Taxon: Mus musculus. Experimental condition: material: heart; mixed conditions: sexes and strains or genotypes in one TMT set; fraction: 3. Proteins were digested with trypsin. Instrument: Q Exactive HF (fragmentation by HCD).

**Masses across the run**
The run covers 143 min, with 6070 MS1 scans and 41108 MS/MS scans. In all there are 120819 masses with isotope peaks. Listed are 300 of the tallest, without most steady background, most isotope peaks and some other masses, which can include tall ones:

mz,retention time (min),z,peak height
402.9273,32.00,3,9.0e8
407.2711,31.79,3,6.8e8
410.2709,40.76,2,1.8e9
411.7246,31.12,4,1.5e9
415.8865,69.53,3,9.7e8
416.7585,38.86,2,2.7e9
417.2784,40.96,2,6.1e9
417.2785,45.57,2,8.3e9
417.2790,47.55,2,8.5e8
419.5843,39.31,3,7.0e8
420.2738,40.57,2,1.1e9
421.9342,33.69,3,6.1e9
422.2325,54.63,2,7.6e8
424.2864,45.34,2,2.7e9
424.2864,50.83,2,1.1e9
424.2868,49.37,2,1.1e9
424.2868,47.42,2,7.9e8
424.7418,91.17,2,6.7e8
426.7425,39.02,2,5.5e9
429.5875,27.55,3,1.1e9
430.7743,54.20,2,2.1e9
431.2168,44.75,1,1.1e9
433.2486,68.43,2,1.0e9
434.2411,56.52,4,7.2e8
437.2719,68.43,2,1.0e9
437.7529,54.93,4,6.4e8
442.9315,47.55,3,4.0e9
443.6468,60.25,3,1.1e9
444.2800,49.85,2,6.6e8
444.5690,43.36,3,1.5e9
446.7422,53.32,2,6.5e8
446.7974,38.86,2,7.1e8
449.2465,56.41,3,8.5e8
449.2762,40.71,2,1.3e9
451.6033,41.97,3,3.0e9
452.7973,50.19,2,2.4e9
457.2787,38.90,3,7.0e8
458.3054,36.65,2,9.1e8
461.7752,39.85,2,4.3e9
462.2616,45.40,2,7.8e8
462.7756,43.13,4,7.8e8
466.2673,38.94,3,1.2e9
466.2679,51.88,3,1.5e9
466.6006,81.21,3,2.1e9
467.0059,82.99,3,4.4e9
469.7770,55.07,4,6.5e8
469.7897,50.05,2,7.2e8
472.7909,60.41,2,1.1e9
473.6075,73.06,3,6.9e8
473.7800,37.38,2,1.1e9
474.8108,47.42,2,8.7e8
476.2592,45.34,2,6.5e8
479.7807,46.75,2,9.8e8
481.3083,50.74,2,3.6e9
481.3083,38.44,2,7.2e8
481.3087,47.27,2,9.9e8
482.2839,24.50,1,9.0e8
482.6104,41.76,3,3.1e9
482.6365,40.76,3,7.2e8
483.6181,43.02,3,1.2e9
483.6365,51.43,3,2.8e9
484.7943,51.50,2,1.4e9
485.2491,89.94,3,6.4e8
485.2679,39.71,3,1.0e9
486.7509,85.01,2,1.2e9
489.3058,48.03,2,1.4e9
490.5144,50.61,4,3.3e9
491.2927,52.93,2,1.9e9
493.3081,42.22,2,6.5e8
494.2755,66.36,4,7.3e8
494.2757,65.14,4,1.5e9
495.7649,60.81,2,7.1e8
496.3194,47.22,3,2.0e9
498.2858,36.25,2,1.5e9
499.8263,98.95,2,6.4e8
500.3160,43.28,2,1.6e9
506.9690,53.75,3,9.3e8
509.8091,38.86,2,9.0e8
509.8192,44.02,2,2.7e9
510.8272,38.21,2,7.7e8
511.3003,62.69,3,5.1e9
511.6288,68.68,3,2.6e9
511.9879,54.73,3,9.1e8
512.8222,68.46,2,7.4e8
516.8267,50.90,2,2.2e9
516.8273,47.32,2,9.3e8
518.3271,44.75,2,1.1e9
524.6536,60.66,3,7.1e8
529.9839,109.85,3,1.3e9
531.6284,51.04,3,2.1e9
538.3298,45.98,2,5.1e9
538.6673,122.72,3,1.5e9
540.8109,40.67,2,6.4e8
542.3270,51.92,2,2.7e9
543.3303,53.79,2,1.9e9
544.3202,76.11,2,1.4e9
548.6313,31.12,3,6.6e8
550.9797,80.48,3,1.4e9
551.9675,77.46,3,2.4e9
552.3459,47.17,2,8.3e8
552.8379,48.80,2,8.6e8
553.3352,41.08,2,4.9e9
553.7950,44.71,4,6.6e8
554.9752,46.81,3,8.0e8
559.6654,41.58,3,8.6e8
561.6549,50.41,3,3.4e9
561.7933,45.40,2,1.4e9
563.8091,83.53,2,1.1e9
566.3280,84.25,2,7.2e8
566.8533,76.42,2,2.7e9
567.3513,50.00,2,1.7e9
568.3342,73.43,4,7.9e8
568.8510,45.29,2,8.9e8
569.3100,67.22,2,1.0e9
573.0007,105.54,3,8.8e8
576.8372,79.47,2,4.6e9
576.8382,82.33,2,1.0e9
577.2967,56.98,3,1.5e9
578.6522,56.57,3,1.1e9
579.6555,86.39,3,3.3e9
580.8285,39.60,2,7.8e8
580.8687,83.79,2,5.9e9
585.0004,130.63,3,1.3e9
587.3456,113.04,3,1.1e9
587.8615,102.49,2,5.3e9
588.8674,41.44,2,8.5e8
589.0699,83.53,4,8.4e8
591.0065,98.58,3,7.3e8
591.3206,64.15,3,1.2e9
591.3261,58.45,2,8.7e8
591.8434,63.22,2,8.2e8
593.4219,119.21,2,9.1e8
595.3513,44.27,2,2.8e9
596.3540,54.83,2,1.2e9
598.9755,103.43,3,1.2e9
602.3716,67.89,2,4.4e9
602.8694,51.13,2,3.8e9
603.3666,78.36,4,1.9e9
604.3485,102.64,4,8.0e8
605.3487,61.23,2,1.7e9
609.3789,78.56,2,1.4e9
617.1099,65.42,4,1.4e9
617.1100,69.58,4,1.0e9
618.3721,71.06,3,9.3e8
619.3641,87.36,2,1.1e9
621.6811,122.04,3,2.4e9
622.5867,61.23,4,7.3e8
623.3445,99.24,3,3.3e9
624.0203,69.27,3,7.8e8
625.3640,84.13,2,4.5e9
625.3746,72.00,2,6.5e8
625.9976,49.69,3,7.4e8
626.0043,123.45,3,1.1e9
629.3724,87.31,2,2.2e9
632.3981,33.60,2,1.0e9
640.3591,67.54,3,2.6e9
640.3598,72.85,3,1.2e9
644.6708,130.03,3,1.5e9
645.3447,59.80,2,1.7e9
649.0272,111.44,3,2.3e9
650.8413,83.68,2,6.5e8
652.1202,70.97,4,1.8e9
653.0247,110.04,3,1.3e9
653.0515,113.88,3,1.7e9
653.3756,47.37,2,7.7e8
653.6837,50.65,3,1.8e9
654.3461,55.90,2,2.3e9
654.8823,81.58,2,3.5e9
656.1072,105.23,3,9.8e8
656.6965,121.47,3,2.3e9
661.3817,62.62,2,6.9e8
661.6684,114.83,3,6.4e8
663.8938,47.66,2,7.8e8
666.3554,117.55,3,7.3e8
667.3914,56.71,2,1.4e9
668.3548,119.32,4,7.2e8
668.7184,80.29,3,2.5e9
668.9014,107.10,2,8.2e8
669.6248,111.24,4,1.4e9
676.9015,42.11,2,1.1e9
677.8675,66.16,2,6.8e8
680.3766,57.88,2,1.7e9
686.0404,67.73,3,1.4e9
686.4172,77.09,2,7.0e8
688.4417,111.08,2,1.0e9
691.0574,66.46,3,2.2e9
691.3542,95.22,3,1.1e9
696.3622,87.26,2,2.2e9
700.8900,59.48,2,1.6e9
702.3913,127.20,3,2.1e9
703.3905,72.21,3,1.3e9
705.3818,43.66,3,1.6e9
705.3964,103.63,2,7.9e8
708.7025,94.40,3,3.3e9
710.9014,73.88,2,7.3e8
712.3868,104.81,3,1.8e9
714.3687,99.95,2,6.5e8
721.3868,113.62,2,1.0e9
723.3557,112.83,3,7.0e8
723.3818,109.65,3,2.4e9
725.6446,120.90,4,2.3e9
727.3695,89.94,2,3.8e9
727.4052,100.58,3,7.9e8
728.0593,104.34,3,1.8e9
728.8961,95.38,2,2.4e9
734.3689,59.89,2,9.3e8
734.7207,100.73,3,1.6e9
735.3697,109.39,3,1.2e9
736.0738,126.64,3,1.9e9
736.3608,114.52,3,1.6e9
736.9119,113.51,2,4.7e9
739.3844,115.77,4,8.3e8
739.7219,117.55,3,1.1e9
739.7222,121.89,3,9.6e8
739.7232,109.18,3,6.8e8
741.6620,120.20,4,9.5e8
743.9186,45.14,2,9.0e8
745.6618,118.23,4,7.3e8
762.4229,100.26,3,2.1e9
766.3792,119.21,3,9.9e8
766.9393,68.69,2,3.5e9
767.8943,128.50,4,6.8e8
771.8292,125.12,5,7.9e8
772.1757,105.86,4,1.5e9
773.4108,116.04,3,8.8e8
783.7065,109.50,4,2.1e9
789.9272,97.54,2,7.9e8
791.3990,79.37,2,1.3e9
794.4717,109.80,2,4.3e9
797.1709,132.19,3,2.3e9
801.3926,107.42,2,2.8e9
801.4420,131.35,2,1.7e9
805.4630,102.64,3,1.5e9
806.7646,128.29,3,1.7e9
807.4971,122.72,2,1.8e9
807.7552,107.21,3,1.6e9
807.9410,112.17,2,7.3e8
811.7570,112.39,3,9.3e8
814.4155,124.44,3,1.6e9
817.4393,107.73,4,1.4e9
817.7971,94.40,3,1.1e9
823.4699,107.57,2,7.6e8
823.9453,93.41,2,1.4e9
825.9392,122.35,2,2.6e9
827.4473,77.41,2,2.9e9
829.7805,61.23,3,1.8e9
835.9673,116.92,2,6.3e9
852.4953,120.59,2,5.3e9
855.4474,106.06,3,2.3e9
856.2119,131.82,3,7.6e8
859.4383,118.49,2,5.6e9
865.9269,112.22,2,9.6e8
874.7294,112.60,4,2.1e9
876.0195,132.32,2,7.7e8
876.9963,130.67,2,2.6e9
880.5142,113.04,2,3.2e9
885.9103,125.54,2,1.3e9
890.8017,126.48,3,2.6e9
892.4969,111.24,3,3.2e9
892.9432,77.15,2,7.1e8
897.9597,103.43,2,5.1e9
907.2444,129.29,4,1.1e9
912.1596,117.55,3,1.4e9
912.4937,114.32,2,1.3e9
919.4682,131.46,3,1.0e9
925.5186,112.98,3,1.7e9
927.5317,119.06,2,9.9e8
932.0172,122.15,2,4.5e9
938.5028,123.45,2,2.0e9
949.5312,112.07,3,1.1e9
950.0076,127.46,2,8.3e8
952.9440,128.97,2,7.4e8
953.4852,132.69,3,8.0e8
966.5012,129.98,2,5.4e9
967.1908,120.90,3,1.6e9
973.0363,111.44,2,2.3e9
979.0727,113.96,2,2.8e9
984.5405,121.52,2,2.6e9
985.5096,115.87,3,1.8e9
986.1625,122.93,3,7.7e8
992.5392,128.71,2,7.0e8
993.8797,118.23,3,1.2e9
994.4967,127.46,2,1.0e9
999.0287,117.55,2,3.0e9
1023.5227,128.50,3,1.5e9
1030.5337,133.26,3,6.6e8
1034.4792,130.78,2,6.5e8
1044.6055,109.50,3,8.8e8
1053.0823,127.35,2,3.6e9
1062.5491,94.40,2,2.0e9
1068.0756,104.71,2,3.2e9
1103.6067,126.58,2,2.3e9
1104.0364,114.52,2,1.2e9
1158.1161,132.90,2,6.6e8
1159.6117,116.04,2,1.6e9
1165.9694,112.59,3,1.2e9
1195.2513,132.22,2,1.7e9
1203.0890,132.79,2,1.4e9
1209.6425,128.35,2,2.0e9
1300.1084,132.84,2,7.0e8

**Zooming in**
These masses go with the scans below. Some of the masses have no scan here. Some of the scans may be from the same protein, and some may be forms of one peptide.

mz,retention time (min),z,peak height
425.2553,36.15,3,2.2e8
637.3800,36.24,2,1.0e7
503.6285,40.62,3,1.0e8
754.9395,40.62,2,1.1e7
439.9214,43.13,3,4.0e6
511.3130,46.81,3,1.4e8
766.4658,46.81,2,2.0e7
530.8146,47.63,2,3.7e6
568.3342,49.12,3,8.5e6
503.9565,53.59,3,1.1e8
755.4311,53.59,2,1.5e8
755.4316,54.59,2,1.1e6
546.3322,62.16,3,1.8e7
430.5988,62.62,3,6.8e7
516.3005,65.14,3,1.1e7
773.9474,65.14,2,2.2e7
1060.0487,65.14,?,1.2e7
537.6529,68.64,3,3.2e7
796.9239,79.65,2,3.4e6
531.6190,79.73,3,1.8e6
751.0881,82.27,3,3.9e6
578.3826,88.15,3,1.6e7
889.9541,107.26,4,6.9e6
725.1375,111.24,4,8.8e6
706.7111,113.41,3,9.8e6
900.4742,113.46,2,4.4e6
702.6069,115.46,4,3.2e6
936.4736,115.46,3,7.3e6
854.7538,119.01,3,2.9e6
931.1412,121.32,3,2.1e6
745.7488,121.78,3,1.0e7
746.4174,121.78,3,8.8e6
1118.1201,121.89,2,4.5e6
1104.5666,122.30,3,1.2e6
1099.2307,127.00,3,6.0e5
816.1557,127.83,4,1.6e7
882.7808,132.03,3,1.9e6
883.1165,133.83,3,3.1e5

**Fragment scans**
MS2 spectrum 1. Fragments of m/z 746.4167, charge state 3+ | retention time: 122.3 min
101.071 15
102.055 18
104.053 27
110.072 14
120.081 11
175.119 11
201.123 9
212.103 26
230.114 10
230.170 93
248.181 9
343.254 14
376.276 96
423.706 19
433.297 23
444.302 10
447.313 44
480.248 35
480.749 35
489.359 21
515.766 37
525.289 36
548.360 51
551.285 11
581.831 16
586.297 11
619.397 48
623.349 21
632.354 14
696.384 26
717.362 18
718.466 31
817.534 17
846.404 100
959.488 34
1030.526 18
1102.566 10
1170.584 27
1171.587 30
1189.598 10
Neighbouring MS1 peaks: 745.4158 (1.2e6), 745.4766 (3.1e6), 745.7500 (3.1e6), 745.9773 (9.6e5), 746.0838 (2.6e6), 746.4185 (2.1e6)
Likeliest peptide: (tmt)-QETEEIAASMVVVATAK(tmt) via the M+2 peak
Confidence in the match: 99%
Fragment ions: 846.404 b5 | 376.276 y1 | 230.170 tag ion | 548.360 y3 | 619.397 y4 | 447.313 y2 | 959.488 b6 | 718.466 y5 | 1171.587 b9-H2O 13C | 1170.584 b9-H2O | 104.053 immonium M | 212.103 int(AAS-H2O) | 717.362 b4 | 102.055 immonium E | 1030.526 b7 | 817.534 y6 | 101.071 immonium Q | 230.114 int(AAS)

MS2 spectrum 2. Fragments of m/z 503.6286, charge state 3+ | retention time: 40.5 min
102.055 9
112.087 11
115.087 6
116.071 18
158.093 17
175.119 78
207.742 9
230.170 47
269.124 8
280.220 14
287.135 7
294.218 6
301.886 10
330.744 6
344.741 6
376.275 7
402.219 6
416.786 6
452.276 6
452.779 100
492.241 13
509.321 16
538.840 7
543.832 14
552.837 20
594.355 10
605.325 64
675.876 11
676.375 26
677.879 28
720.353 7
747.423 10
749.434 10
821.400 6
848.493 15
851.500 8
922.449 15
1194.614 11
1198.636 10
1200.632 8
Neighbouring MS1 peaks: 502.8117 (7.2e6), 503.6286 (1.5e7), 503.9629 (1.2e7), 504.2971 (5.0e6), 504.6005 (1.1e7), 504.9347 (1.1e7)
Likeliest peptide: (tmt)-K(tmt)TTDISTER
Confidence in the match: 99%
Fragment ions: 452.779 b4^2+ | 175.119 y1 | 605.325 y5 | 230.170 tag ion | 552.837 b6^2+ | 158.093 y1-NH3 | 509.321 b5^2+ | 922.449 y8 | 543.832 b6-H2O^2+ | 492.241 y4 | 112.087 immonium R-NH3 | 594.355 b7-H2O^2+ | 102.055 immonium E | 287.135 y2-NH3 | 720.353 y6 | 821.400 y7 | 294.218 b1^2+ | 344.741 b2^2+

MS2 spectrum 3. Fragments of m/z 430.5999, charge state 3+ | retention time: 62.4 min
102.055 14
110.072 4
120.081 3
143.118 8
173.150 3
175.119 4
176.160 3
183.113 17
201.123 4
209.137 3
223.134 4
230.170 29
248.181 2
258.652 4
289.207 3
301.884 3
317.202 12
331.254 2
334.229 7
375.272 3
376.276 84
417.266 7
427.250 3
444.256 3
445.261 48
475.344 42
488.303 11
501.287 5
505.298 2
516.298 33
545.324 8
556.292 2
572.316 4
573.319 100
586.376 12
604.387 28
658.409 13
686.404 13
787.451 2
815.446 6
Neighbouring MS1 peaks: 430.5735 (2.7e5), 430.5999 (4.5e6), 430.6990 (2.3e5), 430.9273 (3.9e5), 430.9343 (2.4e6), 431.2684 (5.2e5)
Likeliest peptide: (tmt)-SQAGIEVK(tmt)
Confidence in the match: 99%
Fragment ions: 573.319 b4 | 376.276 y1 | 445.261 b2 | 475.344 y2 | 516.298 b3 | 230.170 tag ion | 604.387 y3 | 102.055 immonium E | 658.409 a5 | 686.404 b5 | 586.376 y3-H2O | 317.202 b1 | 488.303 a3 | 545.324 a4 | 417.266 a2 | 815.446 b6 | 427.250 b2-H2O | 289.207 a1 | 556.292 b4-NH3 | 787.451 a6

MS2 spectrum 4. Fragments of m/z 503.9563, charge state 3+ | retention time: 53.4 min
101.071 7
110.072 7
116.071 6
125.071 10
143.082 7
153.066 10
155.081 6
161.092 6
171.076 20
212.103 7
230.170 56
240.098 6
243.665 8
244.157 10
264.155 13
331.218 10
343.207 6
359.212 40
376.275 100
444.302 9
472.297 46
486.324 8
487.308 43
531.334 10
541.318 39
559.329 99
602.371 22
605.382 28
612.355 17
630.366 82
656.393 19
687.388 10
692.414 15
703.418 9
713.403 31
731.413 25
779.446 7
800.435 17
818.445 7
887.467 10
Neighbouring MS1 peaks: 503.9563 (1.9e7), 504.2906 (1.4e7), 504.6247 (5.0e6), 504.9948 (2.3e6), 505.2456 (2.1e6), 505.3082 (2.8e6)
Likeliest peptide: (tmt)-ELSATSSTQK(tmt)
Confidence in the match: 99%
Fragment ions: 376.275 y1 | 559.329 b3 | 630.366 b4 | 230.170 tag ion | 472.297 b2 | 487.308 y2-NH3 | 359.212 b1 | 541.318 b3-H2O | 713.403 b5-H2O | 605.382 y3 | 731.413 b5 | 602.371 a4 | 800.435 b6-H2O | 612.355 b4-H2O | 692.414 y4 | 331.218 a1 | 531.334 a3 | 887.467 b7-H2O | 244.157 y2-NH3^2+ | 703.418 a5 | 444.302 a2 | 486.324 y2-H2O | 779.446 y5 | 101.071 immonium Q | 818.445 b6

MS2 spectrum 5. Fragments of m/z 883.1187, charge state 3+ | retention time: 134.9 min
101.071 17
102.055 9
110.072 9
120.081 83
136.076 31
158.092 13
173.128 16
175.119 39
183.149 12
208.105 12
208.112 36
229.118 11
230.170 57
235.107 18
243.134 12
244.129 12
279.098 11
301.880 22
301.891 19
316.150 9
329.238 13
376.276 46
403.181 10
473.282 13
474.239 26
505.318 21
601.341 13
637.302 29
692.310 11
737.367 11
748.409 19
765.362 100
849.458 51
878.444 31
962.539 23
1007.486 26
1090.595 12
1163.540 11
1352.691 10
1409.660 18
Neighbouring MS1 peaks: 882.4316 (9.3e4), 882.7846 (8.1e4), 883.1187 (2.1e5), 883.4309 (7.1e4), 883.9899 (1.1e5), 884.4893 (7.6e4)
Likeliest peptide: (tmt)-EDYQIESSIDFQITFQGGIAR via the M+1 peak
Confidence in the match: 99%
Fragment ions: 765.362 b4 | 120.081 immonium F | 230.170 tag ion | 849.458 y8 | 175.119 y1 | 878.444 b5 | 136.076 immonium Y | 637.302 b3 | 474.239 b2 | 1007.486 b6 | 962.539 y9 | 748.409 y7 | 1409.660 b10 | 101.071 immonium Q | 601.341 y6 | 473.282 y5 | 158.092 y1-NH3 | 243.134 int(IE) | 1090.595 y10 | 1163.540 b8-H2O | 737.367 a4 | 279.098 int(DY) | 229.118 int(ID) | 403.181 int(SSID) | 1352.691 y12 | 102.055 immonium E | 316.150 int(SID)

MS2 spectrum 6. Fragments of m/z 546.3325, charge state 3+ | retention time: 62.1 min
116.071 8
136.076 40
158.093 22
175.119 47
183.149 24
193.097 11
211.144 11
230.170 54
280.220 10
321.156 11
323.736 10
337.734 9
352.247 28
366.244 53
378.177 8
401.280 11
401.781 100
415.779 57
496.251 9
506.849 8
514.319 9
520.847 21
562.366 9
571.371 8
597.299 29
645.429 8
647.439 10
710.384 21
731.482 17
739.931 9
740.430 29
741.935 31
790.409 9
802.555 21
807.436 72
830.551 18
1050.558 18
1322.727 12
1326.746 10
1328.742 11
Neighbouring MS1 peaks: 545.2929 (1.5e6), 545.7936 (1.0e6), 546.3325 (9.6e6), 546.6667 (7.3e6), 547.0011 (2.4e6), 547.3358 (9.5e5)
Likeliest peptide: (tmt)-K(tmt)SGVPLTTGYR
Confidence in the match: 99%
Fragment ions: 807.436 y7 | 415.779 b4^2+ | 230.170 tag ion | 366.244 b3^2+ | 175.119 y1 | 136.076 immonium Y | 597.299 y5 | 183.149 int(PL-CO) | 158.093 y1-NH3 | 802.555 a4 | 520.847 b6^2+ | 710.384 y6 | 1050.558 y10 | 830.551 b4 | 731.482 b3 | 211.144 int(PL) | 321.156 y2-NH3 | 496.251 y4 | 790.409 y7-NH3 | 337.734 b2^2+ | 562.366 b7-H2O^2+ | 571.371 b7^2+ | 378.177 y3-NH3

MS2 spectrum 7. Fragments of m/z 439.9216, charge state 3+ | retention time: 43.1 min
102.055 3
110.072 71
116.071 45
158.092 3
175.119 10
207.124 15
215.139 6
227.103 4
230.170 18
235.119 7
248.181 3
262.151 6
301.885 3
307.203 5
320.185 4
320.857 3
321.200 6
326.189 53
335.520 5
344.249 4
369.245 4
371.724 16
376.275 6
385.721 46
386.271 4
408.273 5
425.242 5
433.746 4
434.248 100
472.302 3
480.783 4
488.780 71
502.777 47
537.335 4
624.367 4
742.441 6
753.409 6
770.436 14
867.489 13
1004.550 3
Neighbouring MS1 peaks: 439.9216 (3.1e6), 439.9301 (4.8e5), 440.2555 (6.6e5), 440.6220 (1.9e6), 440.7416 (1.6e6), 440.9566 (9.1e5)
Likeliest peptide: (tmt)-RPASEPHVVP
Confidence in the match: 99%
Fragment ions: 434.248 b6^2+ | 110.072 immonium H | 502.777 b7^2+ | 385.721 b5^2+ | 116.071 y1 | 230.170 tag ion | 207.124 int(PH-CO) | 770.436 b5 | 867.489 b6 | 235.119 int(PH) | 215.139 y2 | 742.441 a5 | 321.200 b4^2+ | 753.409 b5-NH3 | 425.242 b6-H2O^2+ | 624.367 b4-NH3 | 537.335 b3-NH3 | 227.103 int(EP) | 386.271 b1 | 102.055 immonium E | 1004.550 b7

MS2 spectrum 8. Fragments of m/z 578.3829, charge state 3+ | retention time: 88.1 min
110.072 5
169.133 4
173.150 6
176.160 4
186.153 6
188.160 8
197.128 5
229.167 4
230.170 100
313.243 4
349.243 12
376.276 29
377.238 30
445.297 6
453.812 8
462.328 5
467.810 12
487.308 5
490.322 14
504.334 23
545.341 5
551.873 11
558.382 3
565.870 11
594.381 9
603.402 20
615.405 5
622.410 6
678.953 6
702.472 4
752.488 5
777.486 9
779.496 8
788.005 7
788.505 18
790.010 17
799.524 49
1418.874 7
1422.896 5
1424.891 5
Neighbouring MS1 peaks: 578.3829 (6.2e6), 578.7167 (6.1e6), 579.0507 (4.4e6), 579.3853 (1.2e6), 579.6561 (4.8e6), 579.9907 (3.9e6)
Likeliest peptide: (tmt)-FISK(tmt)PVVQK(tmt)
Confidence in the match: 99%
Fragment ions: 230.170 tag ion | 799.524 y5 | 377.238 b1 | 376.276 y1 | 504.334 y2 | 603.402 y3 | 490.322 b2 | 349.243 a1 | 467.810 b4^2+ | 565.870 b6^2+ | 622.410 y7^2+ | 445.297 int(SK(tmt)) | 678.953 y8^2+ | 462.328 a2 | 487.308 y2-NH3 | 197.128 int(PV) | 615.405 b7^2+ | 169.133 int(PV-CO) | 702.472 y4 | 558.382 int(ISK(tmt))

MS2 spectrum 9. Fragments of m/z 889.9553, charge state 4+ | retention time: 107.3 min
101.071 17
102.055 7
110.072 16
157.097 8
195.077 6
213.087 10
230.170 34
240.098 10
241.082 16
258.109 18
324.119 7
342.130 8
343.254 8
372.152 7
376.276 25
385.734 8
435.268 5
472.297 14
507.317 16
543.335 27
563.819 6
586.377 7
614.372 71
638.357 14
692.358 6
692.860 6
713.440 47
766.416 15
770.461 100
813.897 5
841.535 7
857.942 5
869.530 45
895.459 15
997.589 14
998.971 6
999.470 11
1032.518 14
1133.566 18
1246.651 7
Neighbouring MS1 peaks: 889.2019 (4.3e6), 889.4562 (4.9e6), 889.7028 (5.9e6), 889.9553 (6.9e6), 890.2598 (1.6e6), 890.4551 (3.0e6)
Likeliest peptide: (tmt)-LEAAVGVQEETAIQQDQMHLTHEQMMK(tmt) via the M+3 peak
Confidence in the match: 98%
Fragment ions: 770.461 b6 | 614.372 b4 | 713.440 b5 | 869.530 b7 | 230.170 tag ion | 543.335 b3 | 376.276 y1 | 258.109 int(QE) | 1133.566 y7 | 101.071 immonium Q | 110.072 immonium H | 507.317 y2 | 766.416 y4 | 895.459 y5 | 1032.518 y6 | 472.297 b2 | 638.357 y3 | 997.589 b8 | 999.470 y14-NH3^2+ 13C | 240.098 int(QE-H2O) | 343.254 b1 | 157.097 int(VG) | 372.152 int(QQD) | 1246.651 y8 | 841.535 a7 | 586.377 a4 | 102.055 immonium E | 998.971 y14-NH3^2+ | 692.860 y9^2+ 13C | 692.358 y9^2+

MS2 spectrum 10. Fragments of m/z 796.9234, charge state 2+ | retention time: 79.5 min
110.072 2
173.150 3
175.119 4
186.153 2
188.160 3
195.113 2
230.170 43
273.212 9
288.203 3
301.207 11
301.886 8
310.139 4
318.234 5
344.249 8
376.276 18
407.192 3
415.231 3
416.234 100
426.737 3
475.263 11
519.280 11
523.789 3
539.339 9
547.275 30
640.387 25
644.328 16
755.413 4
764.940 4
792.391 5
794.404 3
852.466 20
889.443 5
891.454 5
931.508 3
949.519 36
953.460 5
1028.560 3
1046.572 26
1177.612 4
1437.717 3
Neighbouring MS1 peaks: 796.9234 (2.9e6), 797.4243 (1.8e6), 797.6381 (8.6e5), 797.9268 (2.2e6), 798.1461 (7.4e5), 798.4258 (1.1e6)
Likeliest peptide: (tmt)-ADMPPPDTYK(tmt)
Confidence in the match: 99%
Fragment ions: 416.234 b2 | 230.170 tag ion | 949.519 y6 | 547.275 b3 | 1046.572 y7 | 640.387 y3 | 852.466 y5 | 376.276 y1 | 644.328 b4 | 301.207 b1 | 519.280 a3 | 475.263 y6^2+ | 539.339 y2 | 273.212 a1 | 953.460 b7 | 755.413 y4 | 1177.612 y8 | 310.139 int(PPD) | 407.192 int(PPPD) | 426.737 y5^2+ | 523.789 y7^2+ | 931.508 y6-H2O | 1028.560 y7-H2O | 195.113 int(PP)

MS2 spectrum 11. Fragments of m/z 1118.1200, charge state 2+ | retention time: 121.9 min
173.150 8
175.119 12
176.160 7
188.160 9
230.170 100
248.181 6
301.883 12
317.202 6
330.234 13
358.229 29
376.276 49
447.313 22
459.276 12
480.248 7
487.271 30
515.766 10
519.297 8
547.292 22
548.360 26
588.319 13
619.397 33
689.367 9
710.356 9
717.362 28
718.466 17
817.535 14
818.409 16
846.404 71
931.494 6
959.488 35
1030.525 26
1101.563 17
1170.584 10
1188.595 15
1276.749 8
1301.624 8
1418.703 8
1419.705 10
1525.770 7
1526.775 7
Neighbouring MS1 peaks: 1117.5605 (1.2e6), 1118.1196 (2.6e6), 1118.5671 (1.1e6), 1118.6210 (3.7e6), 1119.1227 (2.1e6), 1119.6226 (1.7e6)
Likeliest peptide: (tmt)-QETEEIAASMVVVATAK(tmt)
Confidence in the match: 99%
Fragment ions: 230.170 tag ion | 846.404 b5 | 376.276 y1 | 959.488 b6 | 619.397 y4 | 487.271 b2 | 358.229 b1 | 717.362 b4 | 1030.525 b7 | 548.360 y3 | 447.313 y2 | 718.466 y5 | 1101.563 b8 | 818.409 a5 | 1188.595 b9 | 817.535 y6 | 330.234 a1 | 588.319 b3 | 459.276 a2 | 1170.584 b9-H2O | 1419.705 b11 13C | 689.367 a4 | 1301.624 b10-H2O | 1418.703 b11 | 1276.749 y11 | 931.494 a6

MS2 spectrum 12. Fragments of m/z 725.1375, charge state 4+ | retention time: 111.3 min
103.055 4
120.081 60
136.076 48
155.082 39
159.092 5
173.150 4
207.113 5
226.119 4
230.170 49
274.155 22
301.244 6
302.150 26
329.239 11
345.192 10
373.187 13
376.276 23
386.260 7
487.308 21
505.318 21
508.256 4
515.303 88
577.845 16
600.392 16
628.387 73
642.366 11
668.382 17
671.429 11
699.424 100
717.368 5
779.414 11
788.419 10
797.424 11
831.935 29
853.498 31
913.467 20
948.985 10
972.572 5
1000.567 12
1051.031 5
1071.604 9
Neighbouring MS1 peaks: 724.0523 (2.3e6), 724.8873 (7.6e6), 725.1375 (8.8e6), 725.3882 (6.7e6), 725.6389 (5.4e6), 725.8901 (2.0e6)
Likeliest peptide: (tmt)-VGEIAPGFAYSEYEK(tmt)EYEK(tmt) via the M+1 peak
Confidence in the match: 99%
Fragment ions: 699.424 b5 | 515.303 b3 | 628.387 b4 | 120.081 immonium F | 230.170 tag ion | 136.076 immonium Y | 155.082 int(PG) | 853.498 b7 | 831.935 y9^2+ | 302.150 int(PGF) | 376.276 y1 | 505.318 y2 | 487.308 a3 | 913.467 y10^2+ | 668.382 y3 | 600.392 a4 | 577.845 y5^2+ | 373.187 int(APGF) | 1000.567 b8 | 642.366 y6^2+ | 797.424 y4 | 671.429 a5 | 779.414 y4-H2O | 329.239 b1 | 788.419 y8^2+ | 948.985 y11^2+ | 1071.604 b9 | 386.260 b2 | 301.244 a1 | 972.572 a8 | 1051.031 y13^2+ | 226.119 int(APG)

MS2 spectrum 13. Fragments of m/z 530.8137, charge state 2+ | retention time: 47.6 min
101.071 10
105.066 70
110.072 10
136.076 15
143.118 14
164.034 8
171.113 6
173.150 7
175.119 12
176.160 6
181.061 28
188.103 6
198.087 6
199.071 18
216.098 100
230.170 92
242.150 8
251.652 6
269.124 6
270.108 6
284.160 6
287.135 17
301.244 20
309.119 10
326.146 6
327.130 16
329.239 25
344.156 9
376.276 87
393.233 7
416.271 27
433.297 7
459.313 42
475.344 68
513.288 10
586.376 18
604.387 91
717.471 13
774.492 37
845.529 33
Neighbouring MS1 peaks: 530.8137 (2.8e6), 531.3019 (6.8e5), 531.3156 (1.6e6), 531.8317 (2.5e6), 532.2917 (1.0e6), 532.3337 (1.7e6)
Compared with scan 3, this peptide measures about 229.17 Da lighter. Recurring here: that scan's y1, y2 and y3. Shifted by that mass: scan 3's b2 to 216.098, b3 to 287.135, b4 to 344.156.
Likeliest peptide: SQAGIEVK(tmt)
Confidence in the match: 99%
Fragment ions: 216.098 b2 | 230.170 tag ion | 604.387 y3 | 376.276 y1 | 475.344 y2 | 774.492 y5 | 845.529 y6 | 586.376 y3-H2O | 199.071 b2-NH3 | 287.135 b3 | 327.130 b4-NH3 | 143.118 int(GI-CO) | 717.471 y4 | 101.071 immonium Q | 344.156 b4 | 242.150 int(AGI) | 198.087 b2-H2O | 326.146 b4-H2O | 171.113 int(GI) | 270.108 b3-NH3 | 269.124 b3-H2O | 188.103 a2

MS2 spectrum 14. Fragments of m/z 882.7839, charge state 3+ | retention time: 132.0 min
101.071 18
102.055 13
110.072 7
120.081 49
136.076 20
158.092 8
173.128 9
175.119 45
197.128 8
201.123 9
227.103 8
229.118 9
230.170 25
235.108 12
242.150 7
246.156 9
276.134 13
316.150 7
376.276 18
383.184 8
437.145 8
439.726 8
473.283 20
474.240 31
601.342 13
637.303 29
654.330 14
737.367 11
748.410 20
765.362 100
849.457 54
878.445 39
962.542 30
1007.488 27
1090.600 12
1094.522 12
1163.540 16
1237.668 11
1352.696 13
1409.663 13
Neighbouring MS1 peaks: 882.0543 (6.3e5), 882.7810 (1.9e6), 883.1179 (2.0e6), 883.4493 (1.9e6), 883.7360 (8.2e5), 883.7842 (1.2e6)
Likeliest peptide: (tmt)-EDYQIESSIDFQITFQGGIAR
Confidence in the match: 99%
Fragment ions: 765.362 b4 | 849.457 y8 | 120.081 immonium F | 175.119 y1 | 878.445 b5 | 474.240 b2 | 962.542 y9 | 637.303 b3 | 1007.488 b6 | 230.170 tag ion | 473.283 y5 | 136.076 immonium Y | 748.410 y7 | 101.071 immonium Q | 1163.540 b8-H2O | 276.134 int(FQ) | 601.342 y6 | 1409.663 b10 | 102.055 immonium E | 1352.696 y12 | 1090.600 y10 | 1094.522 b7 | 737.367 a4 | 1237.668 y11 | 229.118 int(ID) | 246.156 y2 | 173.128 int(SI-CO) | 201.123 int(SI) | 158.092 y1-NH3 | 242.150 int(QI) | 316.150 int(SID)

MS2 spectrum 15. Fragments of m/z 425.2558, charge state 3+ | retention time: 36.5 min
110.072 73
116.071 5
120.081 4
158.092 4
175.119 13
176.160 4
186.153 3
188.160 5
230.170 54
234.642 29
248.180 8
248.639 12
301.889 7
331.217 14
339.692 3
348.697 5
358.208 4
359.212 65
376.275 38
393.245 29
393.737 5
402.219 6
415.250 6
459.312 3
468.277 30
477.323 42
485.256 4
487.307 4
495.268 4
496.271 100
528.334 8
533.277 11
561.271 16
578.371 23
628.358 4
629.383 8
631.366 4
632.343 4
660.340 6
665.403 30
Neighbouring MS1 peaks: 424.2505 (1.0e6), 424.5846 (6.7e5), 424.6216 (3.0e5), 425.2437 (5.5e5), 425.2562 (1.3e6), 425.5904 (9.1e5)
Likeliest peptide: (tmt)-EHISTTK(tmt)
Confidence in the match: 99%
Fragment ions: 496.271 b2 | 110.072 immonium H | 359.212 b1 | 230.170 tag ion | 477.323 y2 | 376.275 y1 | 665.403 y4 | 468.277 a2 | 578.371 y3 | 331.217 a1 | 248.639 b2^2+ | 348.697 b4^2+ | 339.692 b4-H2O^2+ | 459.312 y2-H2O

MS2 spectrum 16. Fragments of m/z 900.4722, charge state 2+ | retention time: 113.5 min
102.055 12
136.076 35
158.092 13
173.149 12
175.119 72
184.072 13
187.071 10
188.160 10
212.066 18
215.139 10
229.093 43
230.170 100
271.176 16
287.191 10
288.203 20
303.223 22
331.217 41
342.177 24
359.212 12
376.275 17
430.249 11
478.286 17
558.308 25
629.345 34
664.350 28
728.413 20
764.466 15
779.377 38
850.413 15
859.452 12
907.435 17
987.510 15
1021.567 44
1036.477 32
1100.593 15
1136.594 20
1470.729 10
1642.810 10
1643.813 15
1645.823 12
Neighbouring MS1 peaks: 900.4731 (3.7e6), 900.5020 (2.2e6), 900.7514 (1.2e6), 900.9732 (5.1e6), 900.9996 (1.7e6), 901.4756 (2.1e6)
Likeliest peptide: (tmt)-TFADDAGEYTIVIR
Confidence in the match: 99%
Fragment ions: 230.170 tag ion | 175.119 y1 | 1021.567 y9 | 331.217 b1 | 779.377 b5 | 136.076 immonium Y | 1036.477 b8 | 664.350 b4 | 303.223 a1 | 1136.594 y10 | 288.203 y2 | 907.435 b7 | 478.286 b2 | 271.176 y2-NH3 | 850.413 b6 | 764.466 y6 | 158.092 y1-NH3 | 102.055 immonium E | 187.071 int(AD) | 215.139 int(TI)

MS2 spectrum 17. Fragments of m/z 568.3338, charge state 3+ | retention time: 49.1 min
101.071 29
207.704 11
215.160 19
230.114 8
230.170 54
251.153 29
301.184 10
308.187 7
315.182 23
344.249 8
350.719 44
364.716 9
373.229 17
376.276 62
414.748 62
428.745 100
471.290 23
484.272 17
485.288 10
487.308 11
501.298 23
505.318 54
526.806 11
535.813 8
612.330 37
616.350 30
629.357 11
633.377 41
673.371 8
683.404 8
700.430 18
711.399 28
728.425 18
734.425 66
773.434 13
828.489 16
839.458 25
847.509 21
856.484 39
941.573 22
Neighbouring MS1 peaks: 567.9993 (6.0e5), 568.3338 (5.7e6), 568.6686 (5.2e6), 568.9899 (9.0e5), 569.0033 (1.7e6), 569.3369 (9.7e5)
Likeliest peptide: (tmt)-RDQVQITQEK(tmt)
Confidence in the match: 99%
Fragment ions: 428.745 b5^2+ | 734.425 y4 | 376.276 y1 | 230.170 tag ion | 505.318 y2 | 633.377 y3 | 856.484 b5 | 612.330 b3-NH3 | 616.350 y3-NH3 | 251.153 b2^2+ | 101.071 immonium Q | 711.399 b4-NH3 | 839.458 b5-NH3 | 501.298 b2 | 315.182 b3^2+ | 847.509 y5 | 700.430 a4 | 728.425 b4 | 484.272 b2-NH3 | 828.489 a5 | 526.806 b7-H2O^2+ | 487.308 y2-H2O | 629.357 b3 | 485.288 b6^2+ | 364.716 b4^2+ | 535.813 b7^2+ | 230.114 int(TQ) | 308.187 y3-H2O^2+

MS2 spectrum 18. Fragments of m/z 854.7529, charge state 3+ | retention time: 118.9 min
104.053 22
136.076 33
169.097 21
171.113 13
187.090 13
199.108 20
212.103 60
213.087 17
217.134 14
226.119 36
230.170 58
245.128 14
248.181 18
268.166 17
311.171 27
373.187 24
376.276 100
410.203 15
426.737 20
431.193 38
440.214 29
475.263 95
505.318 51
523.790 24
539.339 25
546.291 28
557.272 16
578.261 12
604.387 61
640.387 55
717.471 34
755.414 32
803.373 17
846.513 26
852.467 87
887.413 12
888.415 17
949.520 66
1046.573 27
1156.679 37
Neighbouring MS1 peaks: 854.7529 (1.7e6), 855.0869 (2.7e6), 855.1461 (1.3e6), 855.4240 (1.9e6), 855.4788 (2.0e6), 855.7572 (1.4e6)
Compared with scan 10, the neutral mass is about 969.40 Da heavier. The peaks in common include that scan's y3, y4, y5, y5^2+, y6, y6^2+, y7 and y7^2+.
Likeliest peptide: AEPTPSPQFPFADMPPPDTYK(tmt)
Confidence in the match: 90%
Fragment ions: 376.276 y1 | 475.263 y6^2+ | 852.467 y5 | 949.520 y6 | 230.170 tag ion | 640.387 y3 | 431.193 int(PFAD) | 226.119 int(PQ) | 136.076 immonium Y | 755.414 y4 | 1046.573 y7 | 539.339 y2 | 523.790 y7^2+ | 373.187 int(PQF) | 104.053 immonium M | 199.108 int(PT) | 426.737 y5^2+ | 213.087 int(PD) | 557.272 int(PSPQF) | 410.203 int(PSPQ) | 217.134 int(FP-CO) | 245.128 int(FP) | 171.113 int(PT-CO)

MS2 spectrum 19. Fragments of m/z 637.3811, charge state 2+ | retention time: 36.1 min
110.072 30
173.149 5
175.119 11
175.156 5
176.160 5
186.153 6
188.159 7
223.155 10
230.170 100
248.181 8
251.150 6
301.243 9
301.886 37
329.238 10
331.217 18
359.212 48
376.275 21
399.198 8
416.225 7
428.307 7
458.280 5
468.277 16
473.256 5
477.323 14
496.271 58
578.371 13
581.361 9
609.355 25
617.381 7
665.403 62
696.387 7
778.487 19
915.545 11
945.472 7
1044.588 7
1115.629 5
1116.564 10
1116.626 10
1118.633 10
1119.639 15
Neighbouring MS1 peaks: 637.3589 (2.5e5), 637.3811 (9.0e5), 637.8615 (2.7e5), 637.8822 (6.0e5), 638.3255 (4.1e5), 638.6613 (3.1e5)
Same neutral mass as scan 15, at another charge and at about the same time. Shared peaks include that scan's b1, b2, y1, y2, y3 and y4.
Likeliest peptide: (tmt)-EHISTTK(tmt)
Confidence in the match: 99%
Fragment ions: 230.170 tag ion | 665.403 y4 | 496.271 b2 | 359.212 b1 | 110.072 immonium H | 609.355 b3 | 376.275 y1 | 778.487 y5 | 331.217 a1 | 468.277 a2 | 477.323 y2 | 578.371 y3 | 915.545 y6 | 223.155 int(HI-CO) | 581.361 a3 | 696.387 b4 | 251.150 int(HI) | 458.280 y6^2+

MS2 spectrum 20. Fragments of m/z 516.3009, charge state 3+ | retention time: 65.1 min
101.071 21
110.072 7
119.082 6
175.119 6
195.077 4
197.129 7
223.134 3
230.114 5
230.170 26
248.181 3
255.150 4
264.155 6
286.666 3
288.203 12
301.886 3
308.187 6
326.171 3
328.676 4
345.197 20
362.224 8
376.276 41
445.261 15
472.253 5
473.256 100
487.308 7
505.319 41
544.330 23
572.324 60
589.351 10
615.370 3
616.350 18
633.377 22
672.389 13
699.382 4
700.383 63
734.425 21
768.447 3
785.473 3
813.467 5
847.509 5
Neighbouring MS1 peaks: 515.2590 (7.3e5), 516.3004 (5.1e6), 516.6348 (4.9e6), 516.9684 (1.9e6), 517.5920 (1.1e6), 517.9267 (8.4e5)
Relative to scan 17, the neutral mass is about 156.10 Da lighter. Shared peaks include that scan's y1, y2, y3, y4 and y5. Moved by the same mass: that scan's b2 to 345.197 (b1 here), b3 to 473.256 (b2 here), b4 to 572.324 (b3 here), b5 to 700.383 (b4 here).
Likeliest peptide: (tmt)-DQVQITQEK(tmt)
Confidence in the match: 99%
Fragment ions: 473.256 b2 | 700.383 b4 | 572.324 b3 | 376.276 y1 | 505.319 y2 | 230.170 tag ion | 544.330 a3 | 633.377 y3 | 734.425 y4 | 101.071 immonium Q | 345.197 b1 | 616.350 y3-NH3 | 445.261 a2 | 672.389 a4 | 487.308 y2-H2O | 308.187 y3-H2O^2+ | 813.467 b5 | 847.509 y5 | 230.114 int(TQ) | 615.370 y3-H2O | 785.473 a5

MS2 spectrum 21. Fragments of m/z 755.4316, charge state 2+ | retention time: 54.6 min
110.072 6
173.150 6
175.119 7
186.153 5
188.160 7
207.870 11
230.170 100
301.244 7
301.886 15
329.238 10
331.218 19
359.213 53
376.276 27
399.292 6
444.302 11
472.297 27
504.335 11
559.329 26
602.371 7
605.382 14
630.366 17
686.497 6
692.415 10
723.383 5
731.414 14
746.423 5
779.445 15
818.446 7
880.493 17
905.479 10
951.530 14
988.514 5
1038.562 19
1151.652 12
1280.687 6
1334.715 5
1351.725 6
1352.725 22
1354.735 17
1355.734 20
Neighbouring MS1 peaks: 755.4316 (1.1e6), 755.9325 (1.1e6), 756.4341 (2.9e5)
Same neutral mass as scan 4, in a different charge state. Recurring here: that scan's b3, b4, b5, b6, y1, y3, y4 and y5.
Likeliest peptide: (tmt)-ELSATSSTQK(tmt)
Confidence in the match: 99%
Fragment ions: 230.170 tag ion | 359.213 b1 | 472.297 b2 | 376.276 y1 | 559.329 b3 | 331.218 a1 | 1038.562 y8 | 880.493 y6 | 630.366 b4 | 779.445 y5 | 951.530 y7 | 731.414 b5 | 605.382 y3 | 1151.652 y9 | 444.302 a2 | 504.335 y2 | 692.415 y4 | 905.479 b7 | 818.446 b6 | 602.371 a4 | 746.423 precursor-H2O^2+ | 988.514 b8-H2O

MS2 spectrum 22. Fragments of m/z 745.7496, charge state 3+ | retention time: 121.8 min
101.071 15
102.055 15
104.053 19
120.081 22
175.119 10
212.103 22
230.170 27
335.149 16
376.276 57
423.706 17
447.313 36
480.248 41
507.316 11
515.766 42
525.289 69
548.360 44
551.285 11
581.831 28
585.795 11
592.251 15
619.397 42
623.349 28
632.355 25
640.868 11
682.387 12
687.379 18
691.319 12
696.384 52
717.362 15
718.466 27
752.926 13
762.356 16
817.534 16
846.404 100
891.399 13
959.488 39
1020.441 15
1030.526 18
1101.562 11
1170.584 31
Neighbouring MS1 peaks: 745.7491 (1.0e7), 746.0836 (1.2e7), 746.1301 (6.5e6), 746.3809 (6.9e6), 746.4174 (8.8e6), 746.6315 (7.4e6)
Same neutral mass as scan 11, in a different charge state and at about the same time. Shared peaks include scan 11's b7, b8, y1, y2, y3, y4, y5 and y6.
Likeliest peptide: (tmt)-QETEEIAASMVVVATAK(tmt)
Confidence in the match: 99%
Fragment ions: 846.404 b5 | 376.276 y1 | 548.360 y3 | 619.397 y4 | 959.488 b6 | 447.313 y2 | 1170.584 b9-H2O | 230.170 tag ion | 718.466 y5 | 104.053 immonium M | 1030.526 b7 | 817.534 y6 | 101.071 immonium Q | 717.362 b4 | 102.055 immonium E | 1101.562 b8

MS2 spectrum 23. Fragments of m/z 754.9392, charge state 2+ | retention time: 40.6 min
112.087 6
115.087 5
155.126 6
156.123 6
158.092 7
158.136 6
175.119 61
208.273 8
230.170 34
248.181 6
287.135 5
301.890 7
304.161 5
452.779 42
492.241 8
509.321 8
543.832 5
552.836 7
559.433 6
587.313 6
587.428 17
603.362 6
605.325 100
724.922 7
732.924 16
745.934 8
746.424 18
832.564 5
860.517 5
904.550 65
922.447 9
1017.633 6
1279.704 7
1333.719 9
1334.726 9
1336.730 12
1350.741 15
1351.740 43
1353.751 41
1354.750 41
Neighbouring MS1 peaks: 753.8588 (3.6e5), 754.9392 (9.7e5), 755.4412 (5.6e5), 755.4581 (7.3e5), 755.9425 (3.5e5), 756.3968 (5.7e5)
Same neutral mass as scan 2, at another charge and at about the same time. Shared peaks include that scan's b4^2+, b5^2+, b6^2+, y1, y4, y5 and y8.
Likeliest peptide: (tmt)-K(tmt)TTDISTER
Confidence in the match: 99%
Fragment ions: 605.325 y5 | 904.550 b4 | 175.119 y1 | 452.779 b4^2+ | 230.170 tag ion | 746.424 precursor-NH3^2+ | 587.428 b1 | 922.447 y8 | 509.321 b5^2+ | 492.241 y4 | 745.934 precursor-H2O^2+ | 552.836 b6^2+ | 158.092 y1-NH3 | 112.087 immonium R-NH3 | 603.362 b7^2+ | 587.313 y5-H2O | 1017.633 b5 | 559.433 a1 | 287.135 y2-NH3 | 543.832 b6-H2O^2+ | 304.161 y2

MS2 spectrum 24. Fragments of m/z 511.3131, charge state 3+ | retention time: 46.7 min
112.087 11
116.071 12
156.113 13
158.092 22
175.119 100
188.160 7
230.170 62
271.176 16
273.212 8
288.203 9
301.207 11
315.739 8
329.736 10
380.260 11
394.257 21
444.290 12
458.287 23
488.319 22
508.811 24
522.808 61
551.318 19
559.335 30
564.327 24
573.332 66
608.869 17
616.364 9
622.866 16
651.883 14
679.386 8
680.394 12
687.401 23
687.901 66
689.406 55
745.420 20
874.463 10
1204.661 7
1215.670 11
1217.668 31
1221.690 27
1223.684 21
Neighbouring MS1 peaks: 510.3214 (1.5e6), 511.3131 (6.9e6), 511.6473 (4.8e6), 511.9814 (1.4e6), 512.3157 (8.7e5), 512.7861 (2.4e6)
Likeliest peptide: (tmt)-AK(tmt)EQETVLR
Confidence in the match: 99%
Fragment ions: 175.119 y1 | 573.332 b6^2+ | 230.170 tag ion | 522.808 b5^2+ | 564.327 b6-H2O^2+ | 458.287 b4^2+ | 488.319 y4 | 158.092 y1-NH3 | 394.257 b3^2+ | 745.420 y6 | 271.176 y2-NH3 | 622.866 b7^2+ | 112.087 immonium R-NH3 | 301.207 b1 | 874.463 y7 | 329.736 b2^2+ | 616.364 y8^2+ | 288.203 y2 | 273.212 a1

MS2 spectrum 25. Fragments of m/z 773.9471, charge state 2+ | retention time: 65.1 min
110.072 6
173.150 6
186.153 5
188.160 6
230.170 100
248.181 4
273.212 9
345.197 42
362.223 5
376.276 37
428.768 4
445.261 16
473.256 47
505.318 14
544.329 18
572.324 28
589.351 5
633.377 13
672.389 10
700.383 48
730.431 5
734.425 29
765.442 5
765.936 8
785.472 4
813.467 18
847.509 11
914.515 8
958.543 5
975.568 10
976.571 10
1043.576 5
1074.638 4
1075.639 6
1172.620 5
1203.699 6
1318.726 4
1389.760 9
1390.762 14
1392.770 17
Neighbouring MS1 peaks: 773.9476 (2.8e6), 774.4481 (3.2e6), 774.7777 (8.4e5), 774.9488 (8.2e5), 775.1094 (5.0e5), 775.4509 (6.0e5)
The same neutral mass as scan 20, at another charge and at about the same time. Recurring here: that scan's b3, b4, b5, y1, y2, y3, y4 and y5.
Likeliest peptide: (tmt)-DQVQITQEK(tmt)
Confidence in the match: 99%
Fragment ions: 230.170 tag ion | 700.383 b4 | 473.256 b2 | 345.197 b1 | 376.276 y1 | 734.425 y4 | 572.324 b3 | 544.329 a3 | 813.467 b5 | 445.261 a2 | 505.318 y2 | 633.377 y3 | 847.509 y5 | 672.389 a4 | 976.571 y6 13C | 975.568 y6 | 914.515 b6 | 958.543 y6-NH3 | 785.472 a5 | 1074.638 y7

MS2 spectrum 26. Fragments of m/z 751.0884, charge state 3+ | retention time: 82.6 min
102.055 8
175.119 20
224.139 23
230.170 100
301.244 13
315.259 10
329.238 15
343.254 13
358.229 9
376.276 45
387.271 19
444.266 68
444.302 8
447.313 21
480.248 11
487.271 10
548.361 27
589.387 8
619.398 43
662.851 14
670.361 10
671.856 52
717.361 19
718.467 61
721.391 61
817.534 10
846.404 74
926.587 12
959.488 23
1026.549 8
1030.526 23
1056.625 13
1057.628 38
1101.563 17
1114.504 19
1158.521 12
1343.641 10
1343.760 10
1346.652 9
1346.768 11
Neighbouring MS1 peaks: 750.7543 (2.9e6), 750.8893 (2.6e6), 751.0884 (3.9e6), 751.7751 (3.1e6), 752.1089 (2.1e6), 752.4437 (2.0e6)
Compared with scan 22, the neutral mass is about 16.02 Da heavier. The peaks in common include scan 22's b7, b8, y1, y2, y3, y4, y5 and y6.
Likeliest peptide: (tmt)-QETEEIAASM(ox)VVVATAK(tmt)
Confidence in the match: 90%
Fragment ions: 230.170 tag ion | 846.404 b5 | 718.467 y5 | 376.276 y1 | 619.398 y4 | 548.361 y3 | 1030.526 b7 | 959.488 b6 | 447.313 y2 | 717.361 b4 | 1101.563 b8 | 487.271 b2 | 817.534 y6 | 358.229 b1 | 102.055 immonium E

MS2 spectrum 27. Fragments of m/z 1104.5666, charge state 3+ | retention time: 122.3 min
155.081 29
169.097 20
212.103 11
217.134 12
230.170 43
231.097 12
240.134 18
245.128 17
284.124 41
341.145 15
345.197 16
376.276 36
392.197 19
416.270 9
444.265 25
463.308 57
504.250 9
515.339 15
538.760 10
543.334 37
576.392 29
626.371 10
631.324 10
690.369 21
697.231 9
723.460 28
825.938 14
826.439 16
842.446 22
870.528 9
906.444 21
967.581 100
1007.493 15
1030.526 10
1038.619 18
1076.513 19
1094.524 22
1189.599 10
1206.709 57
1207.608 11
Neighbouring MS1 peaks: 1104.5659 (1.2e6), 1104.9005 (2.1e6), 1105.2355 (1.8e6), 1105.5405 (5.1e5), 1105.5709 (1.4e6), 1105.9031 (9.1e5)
Likeliest peptide: (tmt)-DVVM(ox)TDTSITEEQAGPGEPAAPFFISK(tmt)
Confidence in the match: 99%
Fragment ions: 967.581 y6 | 1206.709 y9 | 463.308 y2 | 230.170 tag ion | 284.124 int(PGE) | 543.334 b3 | 376.276 y1 | 155.081 int(GP) | 576.392 y3 | 723.460 y4 | 444.265 b2 | 1094.524 b8 | 842.446 b6-CH4SO | 906.444 b6 | 690.369 b4 | 169.097 int(PA) | 1076.513 b8-H2O | 392.197 int(PFF) | 1038.619 y7 | 240.134 int(PAA) | 245.128 int(PF) | 345.197 b1 | 515.339 a3 | 341.145 int(GPGE) | 1007.493 b7 | 231.097 int(TE) | 217.134 int(PF-CO) | 212.103 int(GPG) | 1207.608 b9 | 1189.599 b9-H2O | 631.324 int(PAAPFF) | 1030.526 b8-CH4SO | 626.371 b4-CH4SO | 416.270 a2 | 870.528 y5

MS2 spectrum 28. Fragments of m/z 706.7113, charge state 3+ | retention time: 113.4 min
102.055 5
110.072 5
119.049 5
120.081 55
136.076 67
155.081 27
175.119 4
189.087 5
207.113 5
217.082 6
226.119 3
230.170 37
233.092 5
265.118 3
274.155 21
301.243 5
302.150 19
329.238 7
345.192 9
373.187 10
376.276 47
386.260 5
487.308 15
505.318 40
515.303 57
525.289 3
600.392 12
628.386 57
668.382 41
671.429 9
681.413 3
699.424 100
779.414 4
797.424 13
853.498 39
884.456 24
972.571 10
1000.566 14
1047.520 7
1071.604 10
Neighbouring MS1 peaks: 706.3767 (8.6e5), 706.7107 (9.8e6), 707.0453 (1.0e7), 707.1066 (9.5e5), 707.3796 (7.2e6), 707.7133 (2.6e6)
Likeliest peptide: (tmt)-VGEIAPGFAYSEYEK(tmt)
Confidence in the match: 99%
Fragment ions: 699.424 b5 | 136.076 immonium Y | 515.303 b3 | 628.386 b4 | 120.081 immonium F | 376.276 y1 | 668.382 y3 | 505.318 y2 | 853.498 b7 | 230.170 tag ion | 155.081 int(PG) | 884.456 y5 | 302.150 int(PGF) | 487.308 a3 | 1000.566 b8 | 797.424 y4 | 600.392 a4 | 1071.604 b9 | 373.187 int(APGF) | 972.571 a8 | 671.429 a5 | 329.238 b1 | 1047.520 y6 | 217.082 int(SE) | 102.055 immonium E | 386.260 b2 | 189.087 int(SE-CO) | 301.243 a1 | 779.414 y4-H2O | 681.413 b5-H2O | 226.119 int(APG)

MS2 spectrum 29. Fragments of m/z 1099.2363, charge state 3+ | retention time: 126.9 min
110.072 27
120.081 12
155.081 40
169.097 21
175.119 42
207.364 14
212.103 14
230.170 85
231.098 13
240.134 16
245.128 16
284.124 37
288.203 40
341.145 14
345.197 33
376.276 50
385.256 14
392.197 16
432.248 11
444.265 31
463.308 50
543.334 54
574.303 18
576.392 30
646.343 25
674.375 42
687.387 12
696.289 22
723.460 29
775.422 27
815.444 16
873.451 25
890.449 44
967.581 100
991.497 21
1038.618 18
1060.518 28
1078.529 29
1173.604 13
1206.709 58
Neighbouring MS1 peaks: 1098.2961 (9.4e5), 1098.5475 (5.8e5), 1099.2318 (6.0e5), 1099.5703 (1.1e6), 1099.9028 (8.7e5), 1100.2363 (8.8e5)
Against scan 27, this peptide measures about 15.99 Da lighter. Recurring here: scan 27's b3, y1, y2, y3, y4, y6, y7 and y9. Shifted by that mass: that scan's b4 to 674.375, b6 to 890.449, b7 to 991.497, b8 to 1078.529.
Likeliest peptide: (tmt)-DVVMTDTSITEEQAGPGEPAAPFFISK(tmt)
Confidence in the match: 99%
Fragment ions: 967.581 y6 | 230.170 tag ion | 1206.709 y9 | 543.334 b3 | 463.308 y2 | 376.276 y1 | 890.449 b6 | 674.375 b4 | 155.081 int(GP) | 284.124 int(PGE) | 345.197 b1 | 444.265 b2 | 576.392 y3 | 1078.529 b8 | 723.460 y4 | 1060.518 b8-H2O | 775.422 b5 | 169.097 int(PA) | 991.497 b7 | 1038.618 y7 | 240.134 int(PAA) | 392.197 int(PFF) | 245.128 int(PF) | 341.145 int(GPGE) | 212.103 int(GPG) | 1173.604 b9-H2O | 231.098 int(TE) | 120.081 immonium F

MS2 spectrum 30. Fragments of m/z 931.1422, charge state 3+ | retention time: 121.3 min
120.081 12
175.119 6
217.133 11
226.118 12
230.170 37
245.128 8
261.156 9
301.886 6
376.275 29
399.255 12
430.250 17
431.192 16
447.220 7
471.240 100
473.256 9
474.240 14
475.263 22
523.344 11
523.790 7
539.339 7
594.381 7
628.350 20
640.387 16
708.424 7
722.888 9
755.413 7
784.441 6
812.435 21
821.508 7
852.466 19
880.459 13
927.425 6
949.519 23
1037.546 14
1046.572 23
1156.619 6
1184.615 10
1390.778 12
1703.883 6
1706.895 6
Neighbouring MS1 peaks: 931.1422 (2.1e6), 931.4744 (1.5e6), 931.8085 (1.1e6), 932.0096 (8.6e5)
Relative to scan 18, this peptide measures about 229.17 Da heavier. Recurring here: scan 18's y2, y3, y4, y5, y6, y6^2+, y7 and y7^2+.
Likeliest peptide: (tmt)-AEPTPSPQFPFADMPPPDTYK(tmt)
Confidence in the match: 99%
Fragment ions: 230.170 tag ion | 376.275 y1 | 949.519 y6 | 1046.572 y7 | 475.263 y6^2+ | 812.435 b6 | 628.350 b4 | 852.466 y5 | 430.250 b2 | 431.192 int(PFAD) | 640.387 y3 | 1037.546 b8 | 226.118 int(PQ) | 120.081 immonium F | 217.133 int(FP-CO) | 1184.615 b9 | 245.128 int(FP) | 539.339 y2 | 755.413 y4 | 523.790 y7^2+ | 1156.619 a9 | 784.441 a6
Looks chimeric with: (tmt)-GADPEETILNAFK(tmt), charge 2, m/z 932.02; its peaks: 473.256 b3 | 523.344 y2 | 594.381 y3 | 708.424 y4 | 821.508 y5 | 1390.778 y10

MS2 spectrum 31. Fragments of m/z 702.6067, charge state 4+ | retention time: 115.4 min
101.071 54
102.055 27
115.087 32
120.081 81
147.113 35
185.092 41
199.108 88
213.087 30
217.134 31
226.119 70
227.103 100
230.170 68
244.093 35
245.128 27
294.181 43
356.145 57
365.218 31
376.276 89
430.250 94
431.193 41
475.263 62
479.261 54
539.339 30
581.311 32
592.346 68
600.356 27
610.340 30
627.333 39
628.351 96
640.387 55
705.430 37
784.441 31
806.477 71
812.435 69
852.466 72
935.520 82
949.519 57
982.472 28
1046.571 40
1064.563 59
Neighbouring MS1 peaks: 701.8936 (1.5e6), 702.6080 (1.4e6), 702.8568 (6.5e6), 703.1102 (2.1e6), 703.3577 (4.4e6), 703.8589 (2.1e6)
Relative to scan 30, the neutral mass is about 15.99 Da heavier. Shared peaks include scan 30's b6, y1, y2, y3, y5, y6, y6^2+ and y7.
Likeliest peptide: (tmt)-AEPTPSPQFPFADM(ox)PPPDTYK(tmt)
Confidence in the match: 90%
Fragment ions: 628.351 b4 | 430.250 b2 | 376.276 y1 | 120.081 immonium F | 852.466 y5 | 812.435 b6 | 230.170 tag ion | 475.263 y6^2+ | 949.519 y6 | 640.387 y3 | 101.071 immonium Q | 431.193 int(PFAD) | 1046.571 y7 | 784.441 a6 | 539.339 y2 | 610.340 b4-H2O | 600.356 a4 | 102.055 immonium E

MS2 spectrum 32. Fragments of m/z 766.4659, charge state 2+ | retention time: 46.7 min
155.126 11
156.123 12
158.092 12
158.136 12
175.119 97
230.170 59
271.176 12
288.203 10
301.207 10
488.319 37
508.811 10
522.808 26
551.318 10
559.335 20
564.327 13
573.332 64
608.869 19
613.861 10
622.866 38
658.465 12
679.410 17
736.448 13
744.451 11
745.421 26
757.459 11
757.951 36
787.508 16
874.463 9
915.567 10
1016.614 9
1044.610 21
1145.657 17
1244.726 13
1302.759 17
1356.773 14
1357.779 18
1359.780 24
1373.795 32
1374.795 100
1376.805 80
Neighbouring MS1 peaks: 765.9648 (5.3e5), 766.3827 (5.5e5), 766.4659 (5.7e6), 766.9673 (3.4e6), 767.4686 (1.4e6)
The same neutral mass as scan 24, in a different charge state and at about the same time. Shared peaks include that scan's b5^2+, b6^2+, b7^2+, y1, y2, y4, y6 and y7.
Likeliest peptide: (tmt)-AK(tmt)EQETVLR
Confidence in the match: 99%
Fragment ions: 175.119 y1 | 573.332 b6^2+ | 230.170 tag ion | 622.866 b7^2+ | 488.319 y4 | 757.951 precursor-NH3^2+ | 522.808 b5^2+ | 745.421 y6 | 1044.610 b5 | 1145.657 b6 | 679.410 b8^2+ | 787.508 b3 | 564.327 b6-H2O^2+ | 1244.726 b7 | 271.176 y2-NH3 | 658.465 b2 | 158.092 y1-NH3 | 757.459 precursor-H2O^2+ | 915.567 b4 | 613.861 b7-H2O^2+ | 288.203 y2 | 301.207 b1 | 1016.614 a5 | 874.463 y7

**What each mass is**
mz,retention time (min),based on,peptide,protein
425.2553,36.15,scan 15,(tmt)-EHISTTK(tmt),Ttn
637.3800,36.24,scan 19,(tmt)-EHISTTK(tmt),Ttn
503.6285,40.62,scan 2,(tmt)-K(tmt)TTDISTER,Ttn
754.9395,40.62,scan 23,(tmt)-K(tmt)TTDISTER,Ttn
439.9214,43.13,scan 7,(tmt)-RPASEPHVVP,Ttn
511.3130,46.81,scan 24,(tmt)-AK(tmt)EQETVLR,Ttn
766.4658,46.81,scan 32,(tmt)-AK(tmt)EQETVLR,Ttn
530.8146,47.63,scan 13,SQAGIEVK(tmt),Ttn
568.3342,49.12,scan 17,(tmt)-RDQVQITQEK(tmt),Ttn
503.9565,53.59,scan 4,(tmt)-ELSATSSTQK(tmt),Ttn
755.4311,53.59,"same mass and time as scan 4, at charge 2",(tmt)-ELSATSSTQK(tmt),Ttn
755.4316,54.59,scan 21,(tmt)-ELSATSSTQK(tmt),Ttn
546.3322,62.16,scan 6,(tmt)-K(tmt)SGVPLTTGYR,Ttn
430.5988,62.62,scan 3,(tmt)-SQAGIEVK(tmt),Ttn
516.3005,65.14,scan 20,(tmt)-DQVQITQEK(tmt),Ttn
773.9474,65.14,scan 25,(tmt)-DQVQITQEK(tmt),Ttn
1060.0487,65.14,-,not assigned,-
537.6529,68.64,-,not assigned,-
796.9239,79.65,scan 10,(tmt)-ADMPPPDTYK(tmt),Ttn
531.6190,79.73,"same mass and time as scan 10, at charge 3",(tmt)-ADMPPPDTYK(tmt),Ttn
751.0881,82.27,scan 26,(tmt)-QETEEIAASM(ox)VVVATAK(tmt),Ttn
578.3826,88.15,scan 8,(tmt)-FISK(tmt)PVVQK(tmt),Ttn
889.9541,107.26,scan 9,(tmt)-LEAAVGVQEETAIQQDQMHLTHEQMMK(tmt) via the M+3 peak,Ttn
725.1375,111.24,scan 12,(tmt)-VGEIAPGFAYSEYEK(tmt)EYEK(tmt) via the M+1 peak,Ttn
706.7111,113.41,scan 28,(tmt)-VGEIAPGFAYSEYEK(tmt),Ttn
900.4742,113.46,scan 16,(tmt)-TFADDAGEYTIVIR,Ttn
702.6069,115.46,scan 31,(tmt)-AEPTPSPQFPFADM(ox)PPPDTYK(tmt),Ttn
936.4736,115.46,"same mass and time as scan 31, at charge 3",(tmt)-AEPTPSPQFPFADM(ox)PPPDTYK(tmt),Ttn
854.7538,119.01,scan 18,AEPTPSPQFPFADMPPPDTYK(tmt),Ttn
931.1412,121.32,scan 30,(tmt)-AEPTPSPQFPFADMPPPDTYK(tmt),Ttn
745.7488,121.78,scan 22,(tmt)-QETEEIAASMVVVATAK(tmt),Ttn
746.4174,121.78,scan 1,(tmt)-QETEEIAASMVVVATAK(tmt) via the M+2 peak,Ttn
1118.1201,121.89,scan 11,(tmt)-QETEEIAASMVVVATAK(tmt),Ttn
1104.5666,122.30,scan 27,(tmt)-DVVM(ox)TDTSITEEQAGPGEPAAPFFISK(tmt),Ttn
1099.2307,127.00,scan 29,(tmt)-DVVMTDTSITEEQAGPGEPAAPFFISK(tmt),Ttn
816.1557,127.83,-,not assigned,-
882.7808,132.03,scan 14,(tmt)-EDYQIESSIDFQITFQGGIAR,Ttn
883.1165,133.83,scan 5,(tmt)-EDYQIESSIDFQITFQGGIAR via the M+1 peak,Ttn

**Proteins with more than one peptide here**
- Scans 1, 2, 3, 4, 5, 6, 7, 8, 9, 10, 11, 12, 13, 14, 15, 16, 17, 18, 19, 20, 21, 22, 23, 24, 25, 26, 27, 28, 29, 30, 31 and 32: 19 peptides of Titin (Ttn, A2ASS6). These scans cover residues 558-574, 578-604, 638-647, 667-675, 740-746, 753-762, 794-802, 846-855, 874-902, 982-1002, 1063-1094, 1119-1129, 1148-1161 and 1204-1222 of its 35213 residues.